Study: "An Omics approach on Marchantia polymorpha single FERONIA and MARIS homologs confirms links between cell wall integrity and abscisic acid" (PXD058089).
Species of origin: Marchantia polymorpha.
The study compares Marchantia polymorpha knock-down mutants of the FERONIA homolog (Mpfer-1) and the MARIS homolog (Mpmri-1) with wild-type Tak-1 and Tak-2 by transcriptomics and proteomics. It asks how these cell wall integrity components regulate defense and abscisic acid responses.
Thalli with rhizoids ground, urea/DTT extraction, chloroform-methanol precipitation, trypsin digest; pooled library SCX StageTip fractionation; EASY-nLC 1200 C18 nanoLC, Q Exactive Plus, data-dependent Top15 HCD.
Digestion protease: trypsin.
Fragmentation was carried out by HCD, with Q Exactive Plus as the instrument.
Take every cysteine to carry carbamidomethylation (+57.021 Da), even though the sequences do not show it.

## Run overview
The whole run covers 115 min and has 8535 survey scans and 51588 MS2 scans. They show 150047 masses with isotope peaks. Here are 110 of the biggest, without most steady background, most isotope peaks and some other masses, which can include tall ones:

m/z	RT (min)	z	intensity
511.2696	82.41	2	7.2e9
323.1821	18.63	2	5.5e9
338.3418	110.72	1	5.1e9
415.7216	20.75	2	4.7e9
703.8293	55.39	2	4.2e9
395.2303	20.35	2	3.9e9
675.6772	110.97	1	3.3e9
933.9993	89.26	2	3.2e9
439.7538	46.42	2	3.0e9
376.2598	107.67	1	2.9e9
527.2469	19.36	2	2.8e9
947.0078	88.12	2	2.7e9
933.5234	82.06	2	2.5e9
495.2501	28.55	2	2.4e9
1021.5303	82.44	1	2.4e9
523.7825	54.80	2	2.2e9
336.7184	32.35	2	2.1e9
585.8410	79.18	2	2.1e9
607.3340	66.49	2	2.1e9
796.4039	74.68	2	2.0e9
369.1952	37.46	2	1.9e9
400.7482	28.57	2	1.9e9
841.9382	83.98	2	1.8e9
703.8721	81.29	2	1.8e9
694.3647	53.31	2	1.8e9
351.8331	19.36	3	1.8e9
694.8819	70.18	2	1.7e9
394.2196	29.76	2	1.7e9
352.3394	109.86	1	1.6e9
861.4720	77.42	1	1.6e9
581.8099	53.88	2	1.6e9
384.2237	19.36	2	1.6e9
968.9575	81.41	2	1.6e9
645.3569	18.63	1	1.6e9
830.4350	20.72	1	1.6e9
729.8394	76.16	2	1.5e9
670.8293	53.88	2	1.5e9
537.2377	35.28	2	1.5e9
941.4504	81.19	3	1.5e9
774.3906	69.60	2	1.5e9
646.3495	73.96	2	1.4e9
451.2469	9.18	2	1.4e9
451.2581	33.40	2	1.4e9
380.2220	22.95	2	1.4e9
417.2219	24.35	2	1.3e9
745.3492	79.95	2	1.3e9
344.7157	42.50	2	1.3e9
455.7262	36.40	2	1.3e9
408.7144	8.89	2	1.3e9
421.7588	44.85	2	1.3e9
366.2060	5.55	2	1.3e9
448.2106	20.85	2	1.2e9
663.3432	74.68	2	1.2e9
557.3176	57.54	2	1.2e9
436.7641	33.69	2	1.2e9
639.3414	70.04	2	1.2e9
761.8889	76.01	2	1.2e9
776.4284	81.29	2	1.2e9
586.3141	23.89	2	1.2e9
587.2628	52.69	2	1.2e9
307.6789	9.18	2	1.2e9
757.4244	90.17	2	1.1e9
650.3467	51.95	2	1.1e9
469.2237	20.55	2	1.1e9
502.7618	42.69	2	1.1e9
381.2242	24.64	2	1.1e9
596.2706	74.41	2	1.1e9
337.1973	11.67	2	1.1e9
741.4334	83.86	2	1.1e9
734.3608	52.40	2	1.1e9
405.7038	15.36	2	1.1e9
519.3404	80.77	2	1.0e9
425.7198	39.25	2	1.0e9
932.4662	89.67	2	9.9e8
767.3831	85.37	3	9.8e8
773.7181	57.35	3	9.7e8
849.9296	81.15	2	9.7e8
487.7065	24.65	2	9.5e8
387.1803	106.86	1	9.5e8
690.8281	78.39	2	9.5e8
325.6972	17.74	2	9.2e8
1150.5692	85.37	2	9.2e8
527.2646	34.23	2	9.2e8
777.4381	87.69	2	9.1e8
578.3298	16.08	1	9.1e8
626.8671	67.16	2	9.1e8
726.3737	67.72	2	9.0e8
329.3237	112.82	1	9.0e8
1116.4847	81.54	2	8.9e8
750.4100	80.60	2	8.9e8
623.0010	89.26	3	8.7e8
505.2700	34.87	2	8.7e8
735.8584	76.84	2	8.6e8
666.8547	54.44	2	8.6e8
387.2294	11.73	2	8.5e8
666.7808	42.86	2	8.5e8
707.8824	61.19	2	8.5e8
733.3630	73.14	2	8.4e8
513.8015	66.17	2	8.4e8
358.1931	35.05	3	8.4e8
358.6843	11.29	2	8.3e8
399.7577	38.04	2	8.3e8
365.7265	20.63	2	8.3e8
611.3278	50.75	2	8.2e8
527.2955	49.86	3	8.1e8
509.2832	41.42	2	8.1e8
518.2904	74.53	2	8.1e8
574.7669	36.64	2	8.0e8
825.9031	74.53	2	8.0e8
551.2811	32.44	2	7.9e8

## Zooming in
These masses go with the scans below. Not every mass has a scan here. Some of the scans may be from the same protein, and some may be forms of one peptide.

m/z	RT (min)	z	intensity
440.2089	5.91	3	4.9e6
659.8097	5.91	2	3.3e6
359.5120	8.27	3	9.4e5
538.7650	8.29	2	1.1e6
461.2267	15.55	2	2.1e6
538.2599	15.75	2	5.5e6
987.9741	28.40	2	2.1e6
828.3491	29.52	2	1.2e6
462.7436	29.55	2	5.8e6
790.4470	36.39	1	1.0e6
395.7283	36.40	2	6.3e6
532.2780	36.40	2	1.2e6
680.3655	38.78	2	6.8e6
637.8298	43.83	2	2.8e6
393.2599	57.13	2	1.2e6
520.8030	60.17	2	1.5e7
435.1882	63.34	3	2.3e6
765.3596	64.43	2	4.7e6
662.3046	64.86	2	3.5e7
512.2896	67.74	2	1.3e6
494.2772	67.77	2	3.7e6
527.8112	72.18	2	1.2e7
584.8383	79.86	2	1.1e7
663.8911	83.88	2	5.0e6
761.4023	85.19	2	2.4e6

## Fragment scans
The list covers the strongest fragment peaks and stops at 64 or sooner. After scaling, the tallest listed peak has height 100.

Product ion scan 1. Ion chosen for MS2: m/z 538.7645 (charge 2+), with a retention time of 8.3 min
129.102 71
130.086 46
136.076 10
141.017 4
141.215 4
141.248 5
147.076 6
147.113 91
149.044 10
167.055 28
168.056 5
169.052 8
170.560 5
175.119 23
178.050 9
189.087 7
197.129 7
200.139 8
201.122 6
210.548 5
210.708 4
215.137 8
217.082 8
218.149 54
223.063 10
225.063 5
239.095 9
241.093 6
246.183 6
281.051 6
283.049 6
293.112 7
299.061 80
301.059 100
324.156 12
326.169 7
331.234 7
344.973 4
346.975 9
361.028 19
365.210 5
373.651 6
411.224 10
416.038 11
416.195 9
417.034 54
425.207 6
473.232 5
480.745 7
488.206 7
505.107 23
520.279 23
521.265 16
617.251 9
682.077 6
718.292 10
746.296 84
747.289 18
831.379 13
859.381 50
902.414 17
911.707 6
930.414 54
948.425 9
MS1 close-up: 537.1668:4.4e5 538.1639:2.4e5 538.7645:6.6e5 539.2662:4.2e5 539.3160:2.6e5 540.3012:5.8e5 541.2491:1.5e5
Peptide call: SERDEEIAK, probability 0.99
Source protein: MATH domain-containing protein (AXG93_4510s1050, A0A176WFE5)
Interpreted peaks:
147.113  y1
746.296  b6
129.102  y1-H2O
218.149  y2
930.414  b8
859.381  b7
130.086  y1-NH3
902.414  a8
831.379  a7
617.251  b5
200.139  y2-H2O
217.082  b2
331.234  y3
189.087  a2
488.206  b4
373.651  b6 2+
201.122  y2-NH3

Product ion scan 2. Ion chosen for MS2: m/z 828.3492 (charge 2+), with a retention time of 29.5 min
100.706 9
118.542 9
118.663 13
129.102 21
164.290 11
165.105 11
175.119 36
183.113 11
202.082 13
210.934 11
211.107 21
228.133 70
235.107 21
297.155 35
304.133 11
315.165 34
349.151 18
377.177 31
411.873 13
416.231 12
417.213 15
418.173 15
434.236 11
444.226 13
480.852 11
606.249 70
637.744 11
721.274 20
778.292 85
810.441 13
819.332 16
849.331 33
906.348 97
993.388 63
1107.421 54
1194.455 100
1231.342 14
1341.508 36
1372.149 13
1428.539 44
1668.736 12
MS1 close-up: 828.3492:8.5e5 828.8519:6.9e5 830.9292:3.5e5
Peptide call: INSFSNSGAGDGGDSDR, probability 0.99
Source protein: BZIP domain-containing protein (AXG93_942s1220, A0A176WBM1)
Interpreted peaks:
1194.455  y13
906.348  y10
778.292  y8
606.249  y6
228.133  b2
993.388  y11
1107.421  y12
1428.539  y15
175.119  y1
1341.508  y14
297.155  b3-H2O
315.165  b3
849.331  y9
377.177  y3
211.107  b2-NH3
235.107  int SF
721.274  y7
349.151  int NSF
819.332  p-H2O 2+
202.082  int NS
444.226  b4-H2O

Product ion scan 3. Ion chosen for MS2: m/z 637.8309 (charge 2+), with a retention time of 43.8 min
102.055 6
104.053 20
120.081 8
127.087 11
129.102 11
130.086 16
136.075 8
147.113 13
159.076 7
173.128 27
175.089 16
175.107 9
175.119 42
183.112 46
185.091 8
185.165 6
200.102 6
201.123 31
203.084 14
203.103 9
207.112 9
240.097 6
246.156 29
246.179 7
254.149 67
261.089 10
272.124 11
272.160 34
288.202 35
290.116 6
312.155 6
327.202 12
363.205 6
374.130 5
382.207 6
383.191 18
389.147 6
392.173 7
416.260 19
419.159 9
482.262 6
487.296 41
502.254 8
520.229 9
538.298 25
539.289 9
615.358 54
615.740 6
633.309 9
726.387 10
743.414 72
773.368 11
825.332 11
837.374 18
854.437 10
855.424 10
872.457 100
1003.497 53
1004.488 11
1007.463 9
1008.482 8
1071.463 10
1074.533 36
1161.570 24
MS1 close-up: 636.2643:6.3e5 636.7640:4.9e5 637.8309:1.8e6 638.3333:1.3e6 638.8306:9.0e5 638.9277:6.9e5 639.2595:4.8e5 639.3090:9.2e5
Peptide call: LSAMEQQAQLR, probability 0.99
Source protein: BZIP domain-containing protein (AXG93_942s1220, A0A176WBM1)
Interpreted peaks:
872.457  y7
743.414  y6
254.149  b3-H2O
615.358  y5
1003.497  y8
183.112  b2-H2O
175.119  y1
487.296  y4
1074.533  y9
288.202  y2
272.160  b3
201.123  b2
173.128  a2
1161.570  y10
104.053  M immonium
416.260  y3
175.089  int AM-CO
203.084  int AM
261.089  int ME
855.424  y7-NH3
726.387  y6-NH3
419.159  int SAME
502.254  y8 2+
159.076  int SA
290.116  int SAM
102.055  E immonium
389.147  int MEQ
200.102  int QA

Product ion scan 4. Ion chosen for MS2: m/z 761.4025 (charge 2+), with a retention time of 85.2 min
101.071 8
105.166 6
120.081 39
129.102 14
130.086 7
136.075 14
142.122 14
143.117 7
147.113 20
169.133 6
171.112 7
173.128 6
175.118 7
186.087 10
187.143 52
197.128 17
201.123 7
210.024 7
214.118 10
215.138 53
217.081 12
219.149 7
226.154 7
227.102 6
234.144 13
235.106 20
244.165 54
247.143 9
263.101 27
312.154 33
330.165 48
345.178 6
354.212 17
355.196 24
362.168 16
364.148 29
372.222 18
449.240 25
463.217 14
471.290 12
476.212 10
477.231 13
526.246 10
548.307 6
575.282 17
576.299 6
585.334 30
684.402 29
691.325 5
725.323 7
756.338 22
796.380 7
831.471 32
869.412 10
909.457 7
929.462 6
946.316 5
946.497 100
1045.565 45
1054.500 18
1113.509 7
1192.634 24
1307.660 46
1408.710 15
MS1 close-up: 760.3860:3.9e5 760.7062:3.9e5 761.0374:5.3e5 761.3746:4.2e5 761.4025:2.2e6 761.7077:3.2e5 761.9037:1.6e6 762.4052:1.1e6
Peptide call: ITDFVDFVNVQPK, probability 0.99
Source protein: FPL domain-containing protein (Mp_3g05320, A0AAF6AXN0)
Interpreted peaks:
946.497  y8
244.165  y2
215.138  b2
187.143  a2
330.165  b3
1307.660  y11
1045.565  y9
120.081  F immonium
312.154  b3-H2O
831.471  y7
585.334  y5
684.402  y6
364.148  int TDF
263.101  int DF
449.240  a4
1192.634  y10
355.196  y3-NH3
235.106  int DF-CO
147.113  y1
372.222  y3
354.212  y3-H2O
197.128  b2-H2O
362.168  int DFV
1408.710  y12
129.102  y1-H2O
463.217  int TDFV
477.231  b4
471.290  y4
217.081  int TD
214.118  int VN
476.212  int DFVN
247.143  int FV
101.071  Q immonium
219.149  int FV-CO
226.154  y2-H2O
130.086  y1-NH3
929.462  y8-NH3
548.307  a5
576.299  b5
691.325  b6

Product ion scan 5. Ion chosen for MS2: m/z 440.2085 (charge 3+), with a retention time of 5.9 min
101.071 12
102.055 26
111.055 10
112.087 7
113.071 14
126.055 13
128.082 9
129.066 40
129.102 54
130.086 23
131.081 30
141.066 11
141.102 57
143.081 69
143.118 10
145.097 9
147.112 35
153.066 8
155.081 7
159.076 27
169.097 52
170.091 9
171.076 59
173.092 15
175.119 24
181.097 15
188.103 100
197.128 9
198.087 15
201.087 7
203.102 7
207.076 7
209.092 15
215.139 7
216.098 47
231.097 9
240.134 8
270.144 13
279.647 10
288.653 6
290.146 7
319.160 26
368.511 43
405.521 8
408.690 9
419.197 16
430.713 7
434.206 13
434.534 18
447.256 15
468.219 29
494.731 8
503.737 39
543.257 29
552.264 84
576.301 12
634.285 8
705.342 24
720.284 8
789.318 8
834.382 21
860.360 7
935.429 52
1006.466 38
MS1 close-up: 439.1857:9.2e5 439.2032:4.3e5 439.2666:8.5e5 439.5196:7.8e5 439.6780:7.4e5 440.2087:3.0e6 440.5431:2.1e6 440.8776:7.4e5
Peptide call: NTPATEEEKGDK, probability 0.99
Source protein: BZIP domain-containing protein (AXG93_942s1220, A0A176WBM1)
Interpreted peaks:
188.103  a2
552.264  y10 2+
141.102  int PA-CO
129.102  y1-H2O
935.429  y8
169.097  int PA
216.098  b2
368.511  y10 3+
503.737  y9 2+
1006.466  y9
147.112  y1
543.257  y10-H2O 2+
468.219  y8 2+
319.160  y3
102.055  E immonium
705.342  y6
130.086  y1-NH3
834.382  y7
434.534  p-NH3 3+
198.087  b2-H2O
173.092  int AT
447.256  y4
270.144  int TPA
434.206  p-H2O 3+
576.301  y5
279.647  y5-H2O 2+
231.097  int TE
145.097  int AT-CO
408.690  y7-H2O 2+
494.731  y9-H2O 2+
203.102  int TE-CO
155.081  int AT-H2O
288.653  y5 2+

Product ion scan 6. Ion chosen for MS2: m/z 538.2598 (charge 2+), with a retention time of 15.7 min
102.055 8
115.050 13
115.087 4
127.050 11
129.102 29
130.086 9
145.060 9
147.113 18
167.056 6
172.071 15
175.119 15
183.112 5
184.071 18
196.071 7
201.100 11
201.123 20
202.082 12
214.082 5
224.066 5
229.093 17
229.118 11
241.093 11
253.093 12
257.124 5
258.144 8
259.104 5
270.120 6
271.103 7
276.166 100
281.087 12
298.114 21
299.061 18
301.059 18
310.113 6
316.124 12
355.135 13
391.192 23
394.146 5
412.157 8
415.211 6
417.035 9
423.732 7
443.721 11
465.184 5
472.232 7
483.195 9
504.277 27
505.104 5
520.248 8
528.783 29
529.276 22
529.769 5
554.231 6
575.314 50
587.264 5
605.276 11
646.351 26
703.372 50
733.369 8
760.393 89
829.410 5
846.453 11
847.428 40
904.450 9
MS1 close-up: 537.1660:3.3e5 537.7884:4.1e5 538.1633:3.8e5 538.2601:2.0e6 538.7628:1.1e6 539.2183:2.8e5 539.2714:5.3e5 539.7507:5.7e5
Peptide call: GGGGSGGAALDTR, probability 0.99
Source protein: MATH domain-containing protein (AXG93_4510s1050, A0A176WFE5)
Interpreted peaks:
276.166  y2
760.393  y8
575.314  y5
703.372  y7
847.428  y9
504.277  y4
646.351  y6
391.192  y3
298.114  b5-H2O
201.123  int LD-CO
184.071  int GGS-H2O
229.093  b4
172.071  b3
175.119  y1
115.050  b2
355.135  b6-H2O
316.124  b5
202.082  int GGS
443.721  y10-H2O 2+
127.050  int GS-H2O
229.118  int LD
201.100  a4
145.060  int GS
904.450  y10
483.195  b8-H2O
412.157  b7-H2O
472.232  y11-H2O 2+
415.211  y9-H2O 2+
554.231  b9-H2O
259.104  int GGGS
257.124  int GGAA
829.410  y9-H2O

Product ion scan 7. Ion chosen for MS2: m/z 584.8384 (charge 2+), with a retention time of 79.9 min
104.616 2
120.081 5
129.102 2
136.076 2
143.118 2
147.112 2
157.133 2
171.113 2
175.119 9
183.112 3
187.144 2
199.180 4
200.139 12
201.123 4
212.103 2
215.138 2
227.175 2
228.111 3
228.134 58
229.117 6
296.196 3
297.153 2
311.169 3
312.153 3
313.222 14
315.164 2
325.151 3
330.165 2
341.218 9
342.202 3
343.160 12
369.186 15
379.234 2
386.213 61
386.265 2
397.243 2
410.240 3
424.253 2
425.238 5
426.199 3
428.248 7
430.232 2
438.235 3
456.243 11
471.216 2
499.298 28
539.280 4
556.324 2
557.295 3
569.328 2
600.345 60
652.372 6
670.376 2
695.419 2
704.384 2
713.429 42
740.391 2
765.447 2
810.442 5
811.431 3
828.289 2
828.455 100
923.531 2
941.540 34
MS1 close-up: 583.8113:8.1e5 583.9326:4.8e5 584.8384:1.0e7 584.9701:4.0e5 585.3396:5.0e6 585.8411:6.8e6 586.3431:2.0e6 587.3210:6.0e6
Peptide call: GGIIDLTIPNR, probability 0.99
Source protein: Methyltransferase type 11 domain-containing protein (MARPO_0015s0204, A0A2R6XH35)
Interpreted peaks:
828.455  y7
386.213  y3
600.345  y5
228.134  b3
713.429  y6
941.540  y8
499.298  y4
369.186  y3-NH3
313.222  a4
200.139  a3
456.243  b5
175.119  y1
341.218  b4
428.248  a5
229.117  int ID
810.442  y7-H2O
199.180  int II-CO
201.123  int ID-CO
342.202  int IID
438.235  b5-H2O
811.431  y7-NH3
312.153  int DLT-H2O
143.118  int GI-CO
215.138  int LT
569.328  b6
670.376  b7
171.113  int GI
212.103  int PN
330.165  int DLT
227.175  int II
695.419  y6-H2O
556.324  y10 2+
187.144  int LT-CO
765.447  b8-H2O
923.531  y8-H2O

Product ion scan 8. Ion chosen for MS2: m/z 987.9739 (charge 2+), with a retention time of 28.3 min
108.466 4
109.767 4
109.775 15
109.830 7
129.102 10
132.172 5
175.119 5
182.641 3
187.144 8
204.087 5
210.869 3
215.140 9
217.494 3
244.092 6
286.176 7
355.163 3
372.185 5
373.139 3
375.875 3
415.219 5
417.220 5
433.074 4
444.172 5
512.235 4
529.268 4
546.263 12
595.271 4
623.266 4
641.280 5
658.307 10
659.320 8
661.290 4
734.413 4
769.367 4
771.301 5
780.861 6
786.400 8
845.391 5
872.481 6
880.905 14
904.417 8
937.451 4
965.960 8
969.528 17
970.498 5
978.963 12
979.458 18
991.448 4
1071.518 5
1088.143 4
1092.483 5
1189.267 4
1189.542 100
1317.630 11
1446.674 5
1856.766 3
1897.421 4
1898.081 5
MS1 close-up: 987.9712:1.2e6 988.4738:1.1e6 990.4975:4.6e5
Peptide call: TLAENEKPTSGSVDENQR, probability 0.99
Source protein: BZIP domain-containing protein (AXG93_942s1220, A0A176WBM1)
Interpreted peaks:
1189.542  y11
979.458  p-NH3 2+
880.905  y16 2+
978.963  p-H2O 2+
546.263  y4
1317.630  y12
658.307  b6
215.140  b2
659.320  y12 2+
187.144  a2
904.417  y8
786.400  b7
286.176  b3
244.092  int EN
780.861  y14 2+
641.280  b6-NH3
417.220  y3
415.219  b4
372.185  int NEK
1092.483  y10
845.391  y15 2+
444.172  int AENE
175.119  y1
1071.518  b10
1446.674  y13
595.271  y11 2+
661.290  y5
769.367  b7-NH3
937.451  y17 2+
529.268  b5
991.448  y9
512.235  b5-NH3

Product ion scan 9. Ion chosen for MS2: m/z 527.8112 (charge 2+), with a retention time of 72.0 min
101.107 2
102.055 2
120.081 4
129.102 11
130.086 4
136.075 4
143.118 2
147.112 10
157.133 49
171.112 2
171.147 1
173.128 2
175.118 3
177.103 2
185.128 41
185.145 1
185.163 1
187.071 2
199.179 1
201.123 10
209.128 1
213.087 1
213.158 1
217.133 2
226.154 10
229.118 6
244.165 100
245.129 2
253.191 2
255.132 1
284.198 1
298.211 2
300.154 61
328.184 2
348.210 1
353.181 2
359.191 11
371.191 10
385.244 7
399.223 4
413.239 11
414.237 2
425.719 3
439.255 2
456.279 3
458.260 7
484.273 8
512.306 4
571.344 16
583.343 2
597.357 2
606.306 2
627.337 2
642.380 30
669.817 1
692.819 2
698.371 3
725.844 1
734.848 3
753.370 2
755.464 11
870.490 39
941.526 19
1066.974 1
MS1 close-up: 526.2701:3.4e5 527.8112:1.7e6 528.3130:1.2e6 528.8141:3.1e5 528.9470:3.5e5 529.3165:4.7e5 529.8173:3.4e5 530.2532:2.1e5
Peptide call: LADLALVDPK, probability 0.99
Source protein: BZIP domain-containing protein (AXG93_942s1220, A0A176WBM1)
Interpreted peaks:
244.165  y2
300.154  b3
157.133  a2
185.128  b2
870.490  y8
642.380  y6
941.526  y9
571.344  y5
359.191  y3
129.102  y1-H2O
413.239  b4
755.464  y7
226.154  y2-H2O
201.123  int DL-CO
371.191  int ADLA
147.112  y1
484.273  b5
458.260  y4
385.244  a4
229.118  int DL
130.086  y1-NH3
399.223  int ALVD
456.279  a5
328.184  int LVD
597.357  b6
298.211  int LAL
187.071  int AD
101.107  K immonium
213.087  int DP
185.163  int LV-CO
213.158  int LV
284.198  int ALV

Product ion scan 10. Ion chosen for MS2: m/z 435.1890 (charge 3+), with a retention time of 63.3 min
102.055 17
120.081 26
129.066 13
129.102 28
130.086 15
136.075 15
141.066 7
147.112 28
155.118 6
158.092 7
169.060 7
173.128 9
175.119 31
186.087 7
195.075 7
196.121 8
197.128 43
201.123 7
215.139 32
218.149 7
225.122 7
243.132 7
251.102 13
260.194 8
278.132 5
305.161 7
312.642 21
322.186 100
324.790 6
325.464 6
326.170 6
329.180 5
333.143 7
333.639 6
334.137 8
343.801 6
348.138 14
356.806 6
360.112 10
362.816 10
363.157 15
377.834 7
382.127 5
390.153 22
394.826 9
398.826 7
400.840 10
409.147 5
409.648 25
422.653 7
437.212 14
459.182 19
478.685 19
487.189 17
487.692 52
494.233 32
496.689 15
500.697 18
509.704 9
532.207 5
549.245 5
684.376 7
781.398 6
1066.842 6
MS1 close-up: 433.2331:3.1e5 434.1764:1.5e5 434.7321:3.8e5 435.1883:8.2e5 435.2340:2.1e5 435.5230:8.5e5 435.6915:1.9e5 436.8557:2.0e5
Peptide call: CEAYIDGM[Oxidation]EAK as its M+1 isotope, probability 0.40; other, probability 0.60
Source protein: MATH domain-containing protein (AXG93_4510s1050, A0A176WFE5), if the peptide is right
Interpreted peaks:
494.233  y4
129.102  y1-H2O
147.112  y1
102.055  E immonium
136.075  Y immonium
130.086  y1-NH3
218.149  y2
201.123  y2-NH3
333.639  y6 2+
329.180  y3-H2O

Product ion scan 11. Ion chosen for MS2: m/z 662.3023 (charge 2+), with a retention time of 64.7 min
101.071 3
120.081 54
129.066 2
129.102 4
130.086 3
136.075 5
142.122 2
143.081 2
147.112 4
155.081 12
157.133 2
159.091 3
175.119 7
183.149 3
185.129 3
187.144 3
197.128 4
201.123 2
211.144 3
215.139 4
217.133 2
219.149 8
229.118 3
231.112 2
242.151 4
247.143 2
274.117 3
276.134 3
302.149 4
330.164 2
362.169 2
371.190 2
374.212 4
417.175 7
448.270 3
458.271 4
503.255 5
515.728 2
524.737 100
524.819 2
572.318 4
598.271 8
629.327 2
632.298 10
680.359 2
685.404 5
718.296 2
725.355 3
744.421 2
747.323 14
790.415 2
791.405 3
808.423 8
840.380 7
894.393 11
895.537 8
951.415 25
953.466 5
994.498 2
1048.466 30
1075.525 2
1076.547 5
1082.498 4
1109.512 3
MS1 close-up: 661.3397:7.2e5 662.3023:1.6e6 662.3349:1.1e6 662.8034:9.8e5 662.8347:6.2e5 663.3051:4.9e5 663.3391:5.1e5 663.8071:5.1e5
Peptide call: AGFPGFDEEAQR, probability 0.99
Source protein: Methyltransferase type 11 domain-containing protein (MARPO_0015s0204, A0A2R6XH35)
Interpreted peaks:
524.737  y9 2+
120.081  F immonium
1048.466  y9
951.415  y8
747.323  y6
155.081  int PG
894.393  y7
632.298  y5
598.271  y10 2+
175.119  y1
417.175  int PGFD
503.255  y4
302.149  int GFP
374.212  y3
276.134  b3
101.071  a2
515.728  y9-H2O 2+
129.066  b2
Probable co-eluting peptide: AAVEIDSSAFSAR [z=2] - b2 143.081, b3 242.151, b4 371.190, y7 725.355, y8 840.380, y9 953.466

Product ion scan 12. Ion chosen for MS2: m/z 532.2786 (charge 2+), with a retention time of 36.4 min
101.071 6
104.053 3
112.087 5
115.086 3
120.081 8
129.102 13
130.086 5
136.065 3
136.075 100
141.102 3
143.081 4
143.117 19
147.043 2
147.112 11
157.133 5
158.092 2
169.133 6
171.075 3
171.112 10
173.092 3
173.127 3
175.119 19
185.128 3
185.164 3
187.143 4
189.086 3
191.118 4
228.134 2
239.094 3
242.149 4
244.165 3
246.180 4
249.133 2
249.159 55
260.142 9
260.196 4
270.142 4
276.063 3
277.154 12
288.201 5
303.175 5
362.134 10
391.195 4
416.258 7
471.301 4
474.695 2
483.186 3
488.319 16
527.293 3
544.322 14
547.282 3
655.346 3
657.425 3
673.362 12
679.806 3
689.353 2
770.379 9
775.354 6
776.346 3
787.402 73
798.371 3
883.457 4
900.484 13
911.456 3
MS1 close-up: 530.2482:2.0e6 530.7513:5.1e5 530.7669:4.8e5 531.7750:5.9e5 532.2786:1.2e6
Peptide call: YLNEQLQR, probability 0.99
Source protein: FPL domain-containing protein (Mp_3g05320, A0AAF6AXN0)
Interpreted peaks:
136.075  Y immonium
787.402  y6
249.159  a2
175.119  y1
544.322  y4
900.484  y7
673.362  y5
277.154  b2
770.379  y6-NH3
416.258  y3
101.071  Q immonium
112.087  R-NH3 immonium
303.175  y2
883.457  y7-NH3
391.195  b3
242.149  int QL
527.293  y4-NH3
655.346  y5-H2O
158.092  y1-NH3
228.134  int LN

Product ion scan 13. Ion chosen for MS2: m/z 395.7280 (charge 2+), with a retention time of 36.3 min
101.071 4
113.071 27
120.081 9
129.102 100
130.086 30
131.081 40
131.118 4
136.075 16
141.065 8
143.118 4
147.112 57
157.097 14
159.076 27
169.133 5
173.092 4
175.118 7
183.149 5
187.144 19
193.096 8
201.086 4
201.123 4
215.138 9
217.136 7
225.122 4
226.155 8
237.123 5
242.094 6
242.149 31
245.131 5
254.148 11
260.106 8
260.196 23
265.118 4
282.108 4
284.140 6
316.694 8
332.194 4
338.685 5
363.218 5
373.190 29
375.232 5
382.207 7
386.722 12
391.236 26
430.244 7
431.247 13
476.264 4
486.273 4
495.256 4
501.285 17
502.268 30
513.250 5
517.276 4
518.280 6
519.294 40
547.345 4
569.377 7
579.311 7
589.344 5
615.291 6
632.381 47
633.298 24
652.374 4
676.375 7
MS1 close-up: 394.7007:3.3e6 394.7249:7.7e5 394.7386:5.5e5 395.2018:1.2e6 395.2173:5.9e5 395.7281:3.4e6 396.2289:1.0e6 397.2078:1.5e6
Peptide call: GTIQMIK, probability 0.90
Source protein: Uncharacterized protein (AXG93_698s1210, A0A176VG82)
Interpreted peaks:
129.102  y1-H2O
147.112  y1
632.381  y5
131.081  a2
519.294  y4
242.149  int IQ
502.268  y4-NH3
130.086  y1-NH3
373.190  int IQM
159.076  b2
391.236  y3
260.196  y2
187.144  int TI-CO
501.285  y4-H2O
386.722  p-H2O 2+
254.148  b3-H2O
215.138  int TI
141.065  b2-H2O
316.694  y5 2+
260.106  int QM
382.207  b4-H2O
217.136  int MI-CO
245.131  int MI
513.250  b5-H2O
101.071  Q immonium
486.273  int IQMI

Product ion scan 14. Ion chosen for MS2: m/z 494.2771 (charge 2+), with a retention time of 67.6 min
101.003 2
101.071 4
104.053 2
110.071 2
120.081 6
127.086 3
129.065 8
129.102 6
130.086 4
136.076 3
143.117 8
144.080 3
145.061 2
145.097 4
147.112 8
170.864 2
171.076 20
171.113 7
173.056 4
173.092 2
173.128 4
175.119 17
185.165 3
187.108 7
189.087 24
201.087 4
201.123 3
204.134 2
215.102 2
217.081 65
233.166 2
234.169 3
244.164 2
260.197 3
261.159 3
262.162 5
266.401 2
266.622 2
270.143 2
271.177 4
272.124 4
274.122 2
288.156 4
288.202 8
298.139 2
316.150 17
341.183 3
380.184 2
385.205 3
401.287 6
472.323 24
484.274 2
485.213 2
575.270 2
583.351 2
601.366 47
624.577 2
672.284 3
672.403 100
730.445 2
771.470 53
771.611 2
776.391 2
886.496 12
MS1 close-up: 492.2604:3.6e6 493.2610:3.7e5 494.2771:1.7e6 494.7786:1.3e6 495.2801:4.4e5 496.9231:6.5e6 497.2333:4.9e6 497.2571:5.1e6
Peptide call: TDVAEALLR, probability 0.99
Source protein: MATH domain-containing protein (AXG93_4510s1050, A0A176WFE5)
Interpreted peaks:
672.403  y6
217.081  b2
771.470  y7
601.366  y5
472.323  y4
189.087  a2
316.150  b3
175.119  y1
886.496  y8
288.202  y2
143.117  int VA-CO
171.113  int VA
187.108  int DV-CO
401.287  y3
201.087  int AE
272.124  int AEA
271.177  y2-NH3
288.156  a3
385.205  int AEAL
298.139  b3-H2O
215.102  int DV
173.092  int AE-CO
583.351  y5-H2O

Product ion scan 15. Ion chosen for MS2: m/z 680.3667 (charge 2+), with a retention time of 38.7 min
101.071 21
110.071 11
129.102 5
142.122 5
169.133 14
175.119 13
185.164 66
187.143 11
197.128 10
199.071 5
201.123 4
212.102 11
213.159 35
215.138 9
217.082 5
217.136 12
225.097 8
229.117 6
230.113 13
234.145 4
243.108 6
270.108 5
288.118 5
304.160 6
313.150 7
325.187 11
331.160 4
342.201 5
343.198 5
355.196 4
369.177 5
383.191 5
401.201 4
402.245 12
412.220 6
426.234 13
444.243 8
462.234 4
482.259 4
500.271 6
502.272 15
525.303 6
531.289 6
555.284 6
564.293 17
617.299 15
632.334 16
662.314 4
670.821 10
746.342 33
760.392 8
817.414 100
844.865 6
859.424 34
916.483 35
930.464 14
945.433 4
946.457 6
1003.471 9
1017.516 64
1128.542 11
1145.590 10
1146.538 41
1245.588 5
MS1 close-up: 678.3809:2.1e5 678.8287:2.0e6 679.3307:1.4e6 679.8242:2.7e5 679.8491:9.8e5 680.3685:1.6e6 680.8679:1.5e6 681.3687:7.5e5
Peptide call: LTQTVGQTEGGLR, probability 0.99
Source protein: MATH domain-containing protein (AXG93_4510s1050, A0A176WFE5)
Interpreted peaks:
817.414  y8
916.483  y9
101.071  Q immonium
564.293  y11-H2O 2+
632.334  y6
426.234  b4-H2O
175.119  y1
230.113  int TQ
402.245  y4
325.187  b3-H2O
212.102  int TQ-H2O
187.143  a2
1145.590  y11
197.128  b2-H2O
215.138  b2
760.392  y7
444.243  b4
313.150  int TQT-H2O
531.289  y5
525.303  b5-H2O
270.108  int TEG-H2O
343.198  b3
288.118  int TEG
201.123  int TV
331.160  int TQT

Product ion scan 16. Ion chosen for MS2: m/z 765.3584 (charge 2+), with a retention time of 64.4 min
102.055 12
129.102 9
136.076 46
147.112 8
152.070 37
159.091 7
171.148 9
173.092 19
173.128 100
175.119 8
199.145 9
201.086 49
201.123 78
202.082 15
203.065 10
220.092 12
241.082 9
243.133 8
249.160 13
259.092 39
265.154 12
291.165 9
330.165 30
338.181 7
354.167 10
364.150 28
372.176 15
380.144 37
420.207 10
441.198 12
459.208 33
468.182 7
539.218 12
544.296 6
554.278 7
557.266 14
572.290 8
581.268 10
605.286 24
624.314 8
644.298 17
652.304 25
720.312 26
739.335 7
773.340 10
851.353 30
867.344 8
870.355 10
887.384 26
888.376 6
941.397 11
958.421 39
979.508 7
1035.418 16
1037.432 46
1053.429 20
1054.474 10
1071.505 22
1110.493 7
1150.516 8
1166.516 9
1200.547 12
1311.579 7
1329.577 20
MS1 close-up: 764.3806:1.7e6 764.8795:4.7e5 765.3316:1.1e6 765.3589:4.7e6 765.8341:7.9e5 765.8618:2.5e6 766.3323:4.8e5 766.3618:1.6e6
Peptide call: SLEELANESHISNS, probability 0.99
Source protein: FPL domain-containing protein (Mp_3g05320, A0AAF6AXN0)
Interpreted peaks:
173.128  a2
201.123  b2
259.092  int EE
958.421  y9
459.208  b4
330.165  b3
887.384  y8
1071.505  y10
1329.577  y12
644.298  y6
372.176  int LEE
202.082  y2-H2O
557.266  y5
441.198  b4-H2O
1200.547  y11
102.055  E immonium
220.092  y2
941.397  y9-NH3
870.355  y8-NH3
203.065  y2-NH3
354.167  int LEE-H2O
773.340  y7
420.207  y4
1054.474  y10-NH3
241.082  int EE-H2O
243.133  int LE
572.290  b5
554.278  b5-H2O
1311.579  y12-H2O
338.181  int SHI
468.182  int NESH
1110.493  b10
544.296  a5

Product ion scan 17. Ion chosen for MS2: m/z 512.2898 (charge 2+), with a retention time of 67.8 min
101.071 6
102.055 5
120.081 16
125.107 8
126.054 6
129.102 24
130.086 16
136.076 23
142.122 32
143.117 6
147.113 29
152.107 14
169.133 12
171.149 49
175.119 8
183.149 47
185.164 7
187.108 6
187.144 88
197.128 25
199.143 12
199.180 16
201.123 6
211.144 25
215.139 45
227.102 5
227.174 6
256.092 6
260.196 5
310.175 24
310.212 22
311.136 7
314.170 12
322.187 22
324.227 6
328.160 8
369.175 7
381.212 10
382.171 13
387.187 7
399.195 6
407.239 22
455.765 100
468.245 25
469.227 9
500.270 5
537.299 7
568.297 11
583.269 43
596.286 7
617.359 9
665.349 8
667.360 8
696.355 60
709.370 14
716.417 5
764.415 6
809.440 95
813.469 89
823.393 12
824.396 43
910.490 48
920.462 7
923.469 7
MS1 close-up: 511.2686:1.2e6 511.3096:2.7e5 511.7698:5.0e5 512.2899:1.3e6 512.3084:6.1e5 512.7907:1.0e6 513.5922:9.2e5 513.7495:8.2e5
Peptide call: LTLLDSAYK, probability 0.99
Source protein: FPL domain-containing protein (Mp_3g05320, A0AAF6AXN0)
Interpreted peaks:
809.440  y7
187.144  a2
696.355  y6
910.490  y8
215.139  b2
583.269  y5
147.113  y1
197.128  b2-H2O
468.245  y4
129.102  y1-H2O
310.175  y2
136.076  Y immonium
310.212  b3-H2O
199.180  int LL-CO
130.086  y1-NH3
381.212  y3
387.187  int LDSA
227.174  int LL

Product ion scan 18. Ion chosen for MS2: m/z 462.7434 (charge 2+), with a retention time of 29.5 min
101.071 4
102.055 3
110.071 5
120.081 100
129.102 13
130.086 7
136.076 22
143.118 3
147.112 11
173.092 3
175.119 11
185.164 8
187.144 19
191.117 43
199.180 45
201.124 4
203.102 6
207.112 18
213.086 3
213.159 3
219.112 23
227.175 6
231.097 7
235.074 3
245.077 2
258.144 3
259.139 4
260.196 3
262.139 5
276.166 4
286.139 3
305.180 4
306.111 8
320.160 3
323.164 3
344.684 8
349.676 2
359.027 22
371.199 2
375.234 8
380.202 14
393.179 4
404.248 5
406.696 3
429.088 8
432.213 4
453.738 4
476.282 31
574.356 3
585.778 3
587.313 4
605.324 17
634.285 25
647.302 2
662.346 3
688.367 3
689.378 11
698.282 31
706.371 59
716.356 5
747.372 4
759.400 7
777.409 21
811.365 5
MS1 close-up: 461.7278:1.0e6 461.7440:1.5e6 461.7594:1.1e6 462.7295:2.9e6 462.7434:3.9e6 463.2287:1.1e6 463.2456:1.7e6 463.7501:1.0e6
Peptide call: FATETVTR, probability 0.99
Source protein: MATH domain-containing protein (AXG93_4510s1050, A0A176WFE5)
Interpreted peaks:
120.081  F immonium
706.371  y6
191.117  a2
476.282  y4
219.112  b2
777.409  y7
605.324  y5
380.202  y7-H2O 2+
175.119  y1
344.684  y6-H2O 2+
375.234  y3
759.400  y7-H2O
231.097  int TE
203.102  int TE-CO
276.166  y2
453.738  p-H2O 2+
259.139  y2-NH3
201.124  int TV
587.313  y5-H2O
213.086  int TE-H2O
688.367  y6-H2O
320.160  b3
102.055  E immonium
173.092  int AT

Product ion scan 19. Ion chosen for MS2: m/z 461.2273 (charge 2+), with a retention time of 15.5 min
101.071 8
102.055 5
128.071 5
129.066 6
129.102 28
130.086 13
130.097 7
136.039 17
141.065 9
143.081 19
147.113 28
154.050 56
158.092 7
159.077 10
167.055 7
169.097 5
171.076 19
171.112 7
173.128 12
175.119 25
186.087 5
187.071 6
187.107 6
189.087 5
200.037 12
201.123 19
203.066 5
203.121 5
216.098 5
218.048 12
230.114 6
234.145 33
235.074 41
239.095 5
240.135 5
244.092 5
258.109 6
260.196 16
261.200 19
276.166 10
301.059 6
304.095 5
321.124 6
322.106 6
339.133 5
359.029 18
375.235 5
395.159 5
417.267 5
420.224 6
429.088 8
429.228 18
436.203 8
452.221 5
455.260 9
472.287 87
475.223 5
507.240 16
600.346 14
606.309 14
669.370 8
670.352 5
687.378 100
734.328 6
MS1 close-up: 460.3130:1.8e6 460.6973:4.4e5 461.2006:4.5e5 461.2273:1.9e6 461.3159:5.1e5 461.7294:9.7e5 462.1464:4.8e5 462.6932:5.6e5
Peptide call: SM[Oxidation]SQPSIR, probability 0.99
Source protein: BZIP domain-containing protein (AXG93_942s1220, A0A176WBM1)
Interpreted peaks:
687.378  y6
472.287  y4
235.074  b2
175.119  y1
171.076  b2-CH4SO
429.228  p-CH4SO 2+
600.346  y5
455.260  y4-NH3
101.071  Q immonium
669.370  y6-H2O
158.092  y1-NH3
258.109  b3-CH4SO
322.106  b3
375.235  y3
304.095  b3-H2O
452.221  p-H2O 2+
670.352  y6-NH3

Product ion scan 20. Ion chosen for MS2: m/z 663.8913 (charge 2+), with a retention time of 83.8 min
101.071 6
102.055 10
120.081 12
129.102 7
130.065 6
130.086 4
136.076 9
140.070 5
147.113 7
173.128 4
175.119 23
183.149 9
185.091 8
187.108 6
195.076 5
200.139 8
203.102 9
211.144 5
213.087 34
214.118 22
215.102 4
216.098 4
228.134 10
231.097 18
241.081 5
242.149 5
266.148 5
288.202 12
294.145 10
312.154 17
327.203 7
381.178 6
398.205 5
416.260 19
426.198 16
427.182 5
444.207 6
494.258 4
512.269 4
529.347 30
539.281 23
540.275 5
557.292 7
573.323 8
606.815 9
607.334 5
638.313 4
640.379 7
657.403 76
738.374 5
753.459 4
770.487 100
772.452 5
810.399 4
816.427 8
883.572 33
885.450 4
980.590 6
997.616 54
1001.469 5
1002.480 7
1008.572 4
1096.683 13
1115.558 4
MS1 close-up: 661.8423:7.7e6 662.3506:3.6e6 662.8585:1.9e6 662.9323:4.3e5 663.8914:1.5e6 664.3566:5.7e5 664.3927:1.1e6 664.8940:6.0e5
Peptide call: ETVNLLQLQIR, probability 0.99
Source protein: Methyltransferase type 11 domain-containing protein (MARPO_0015s0204, A0A2R6XH35)
Interpreted peaks:
770.487  y6
657.403  y5
997.616  y8
213.087  b2-H2O
883.572  y7
529.347  y4
175.119  y1
539.281  b5-H2O
214.118  int VN
416.260  y3
231.097  b2
312.154  b3-H2O
426.198  b4-H2O
1096.683  y9
288.202  y2
228.134  int NL
102.055  a1
203.102  a2
200.139  int NL-CO
640.379  y5-NH3
557.292  b5
327.203  int VNL
444.207  b4
101.071  Q immonium
980.590  y8-NH3
242.149  int LQ
427.182  b4-NH3
753.459  y6-NH3

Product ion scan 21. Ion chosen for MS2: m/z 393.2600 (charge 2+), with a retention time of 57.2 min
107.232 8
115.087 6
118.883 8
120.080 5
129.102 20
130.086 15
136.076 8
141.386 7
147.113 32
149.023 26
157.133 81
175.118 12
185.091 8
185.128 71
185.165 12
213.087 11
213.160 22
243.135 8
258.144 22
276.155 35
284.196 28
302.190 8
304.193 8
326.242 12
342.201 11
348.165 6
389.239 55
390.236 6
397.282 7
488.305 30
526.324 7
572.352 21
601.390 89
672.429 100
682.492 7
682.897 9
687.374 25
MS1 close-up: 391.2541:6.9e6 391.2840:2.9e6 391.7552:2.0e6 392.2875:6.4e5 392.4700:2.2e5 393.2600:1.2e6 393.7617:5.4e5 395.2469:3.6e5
Peptide call: IALVLEK, probability 0.99
Source protein: MATH domain-containing protein (AXG93_4510s1050, A0A176WFE5)
Interpreted peaks:
672.429  y6
601.390  y5
157.133  a2
185.128  b2
389.239  y3
276.155  y2
147.113  y1
488.305  y4
284.196  int ALV
258.144  y2-H2O
213.160  int LV
129.102  y1-H2O
130.086  y1-NH3
326.242  int LVL
185.165  int LV-CO
342.201  int VLE
243.135  int LE
397.282  b4

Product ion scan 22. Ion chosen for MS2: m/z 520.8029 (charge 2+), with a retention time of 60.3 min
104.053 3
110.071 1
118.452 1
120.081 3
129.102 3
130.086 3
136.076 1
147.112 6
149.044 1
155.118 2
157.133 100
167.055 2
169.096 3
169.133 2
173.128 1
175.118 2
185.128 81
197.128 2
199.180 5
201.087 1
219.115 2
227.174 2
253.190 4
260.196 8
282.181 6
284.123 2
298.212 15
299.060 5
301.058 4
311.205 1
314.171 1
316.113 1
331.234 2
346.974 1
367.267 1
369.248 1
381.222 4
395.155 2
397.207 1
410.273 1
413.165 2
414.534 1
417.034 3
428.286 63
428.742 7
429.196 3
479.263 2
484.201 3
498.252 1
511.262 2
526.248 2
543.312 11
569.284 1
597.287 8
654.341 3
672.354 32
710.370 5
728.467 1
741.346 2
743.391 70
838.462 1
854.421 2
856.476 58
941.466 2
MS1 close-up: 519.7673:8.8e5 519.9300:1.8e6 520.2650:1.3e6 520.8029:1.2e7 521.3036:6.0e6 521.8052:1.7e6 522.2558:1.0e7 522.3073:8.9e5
Peptide call: ALLAEDPALK, probability 0.99
Source protein: Uncharacterized protein (AXG93_698s1210, A0A176VG82)
Interpreted peaks:
157.133  a2
185.128  b2
743.391  y7
428.286  y4
856.476  y8
672.354  y6
298.212  b3
543.312  y5
260.196  y2
428.742  y8 2+
282.181  int PAL
147.112  y1
710.370  b7
199.180  int LL-CO
429.196  int LAED
129.102  y1-H2O
169.096  int PA
130.086  y1-NH3
654.341  y6-H2O
284.123  int DPA
227.174  int LL
331.234  y3
413.165  int AEDP
369.248  b4
410.273  y4-H2O
314.171  int LAE
316.113  int AED
838.462  y8-H2O
201.087  int AE
397.207  int DPAL

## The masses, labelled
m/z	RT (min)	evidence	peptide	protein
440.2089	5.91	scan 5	NTPATEEEKGDK	BZIP domain-containing protein (A0A176WBM1)
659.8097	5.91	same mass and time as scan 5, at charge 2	NTPATEEEKGDK	BZIP domain-containing protein (A0A176WBM1)
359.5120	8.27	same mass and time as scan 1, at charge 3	SERDEEIAK	MATH domain-containing protein (A0A176WFE5)
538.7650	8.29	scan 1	SERDEEIAK	MATH domain-containing protein (A0A176WFE5)
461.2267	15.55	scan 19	SM[Oxidation]SQPSIR	BZIP domain-containing protein (A0A176WBM1)
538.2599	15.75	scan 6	GGGGSGGAALDTR	MATH domain-containing protein (A0A176WFE5)
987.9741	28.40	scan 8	TLAENEKPTSGSVDENQR	BZIP domain-containing protein (A0A176WBM1)
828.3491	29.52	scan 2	INSFSNSGAGDGGDSDR	BZIP domain-containing protein (A0A176WBM1)
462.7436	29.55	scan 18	FATETVTR	MATH domain-containing protein (A0A176WFE5)
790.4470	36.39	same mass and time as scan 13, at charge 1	GTIQMIK	Uncharacterized protein (A0A176VG82)
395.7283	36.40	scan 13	GTIQMIK	Uncharacterized protein (A0A176VG82)
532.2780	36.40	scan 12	YLNEQLQR	FPL domain-containing protein (A0AAF6AXN0)
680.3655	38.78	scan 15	LTQTVGQTEGGLR	MATH domain-containing protein (A0A176WFE5)
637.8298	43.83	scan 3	LSAMEQQAQLR	BZIP domain-containing protein (A0A176WBM1)
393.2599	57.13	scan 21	IALVLEK	MATH domain-containing protein (A0A176WFE5)
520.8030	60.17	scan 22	ALLAEDPALK	Uncharacterized protein (A0A176VG82)
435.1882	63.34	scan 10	CEAYIDGM[Oxidation]EAK as its M+1 isotope (only a guess)	MATH domain-containing protein (A0A176WFE5), if the peptide is right
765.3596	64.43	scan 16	SLEELANESHISNS	FPL domain-containing protein (A0AAF6AXN0)
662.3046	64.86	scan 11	AGFPGFDEEAQR	Methyltransferase type 11 domain-containing protein (A0A2R6XH35)
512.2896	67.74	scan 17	LTLLDSAYK	FPL domain-containing protein (A0AAF6AXN0)
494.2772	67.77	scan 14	TDVAEALLR	MATH domain-containing protein (A0A176WFE5)
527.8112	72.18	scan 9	LADLALVDPK	BZIP domain-containing protein (A0A176WBM1)
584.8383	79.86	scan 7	GGIIDLTIPNR	Methyltransferase type 11 domain-containing protein (A0A2R6XH35)
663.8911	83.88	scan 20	ETVNLLQLQIR	Methyltransferase type 11 domain-containing protein (A0A2R6XH35)
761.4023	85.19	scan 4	ITDFVDFVNVQPK	FPL domain-containing protein (A0AAF6AXN0)

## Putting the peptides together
- Scans 1, 6, 14, 15, 18 and 21: 6 peptides of MATH domain-containing protein (AXG93_4510s1050, A0A176WFE5). These scans cover residues 860-872, 981-987, 1117-1125, 1435-1443, 1504-1511 and 1525-1537 of its 1679 residues. Scan 10 may belong here too.
- Scans 2, 3, 5, 8, 9 and 19: 6 peptides of BZIP domain-containing protein (AXG93_942s1220, A0A176WBM1). These scans cover residues 116-123, 388-404, 420-437, 468-479, 626-635 and 700-710 of its 817 residues.
- Scans 4, 12, 16 and 17: 4 peptides of FPL domain-containing protein (Mp_3g05320, A0AAF6AXN0). These scans cover residues 17-24, 521-533, 596-604 and 876-889 of its 889 residues.
- Scans 7, 11 and 20: 3 peptides of Methyltransferase type 11 domain-containing protein (MARPO_0015s0204, A0A2R6XH35). These scans cover residues 117-127, 158-169 and 304-314 of its 350 residues.
- Scans 13 and 22: 2 peptides of Uncharacterized protein (AXG93_698s1210, A0A176VG82). These scans cover residues 36-45 and 52-58 of its 96 residues.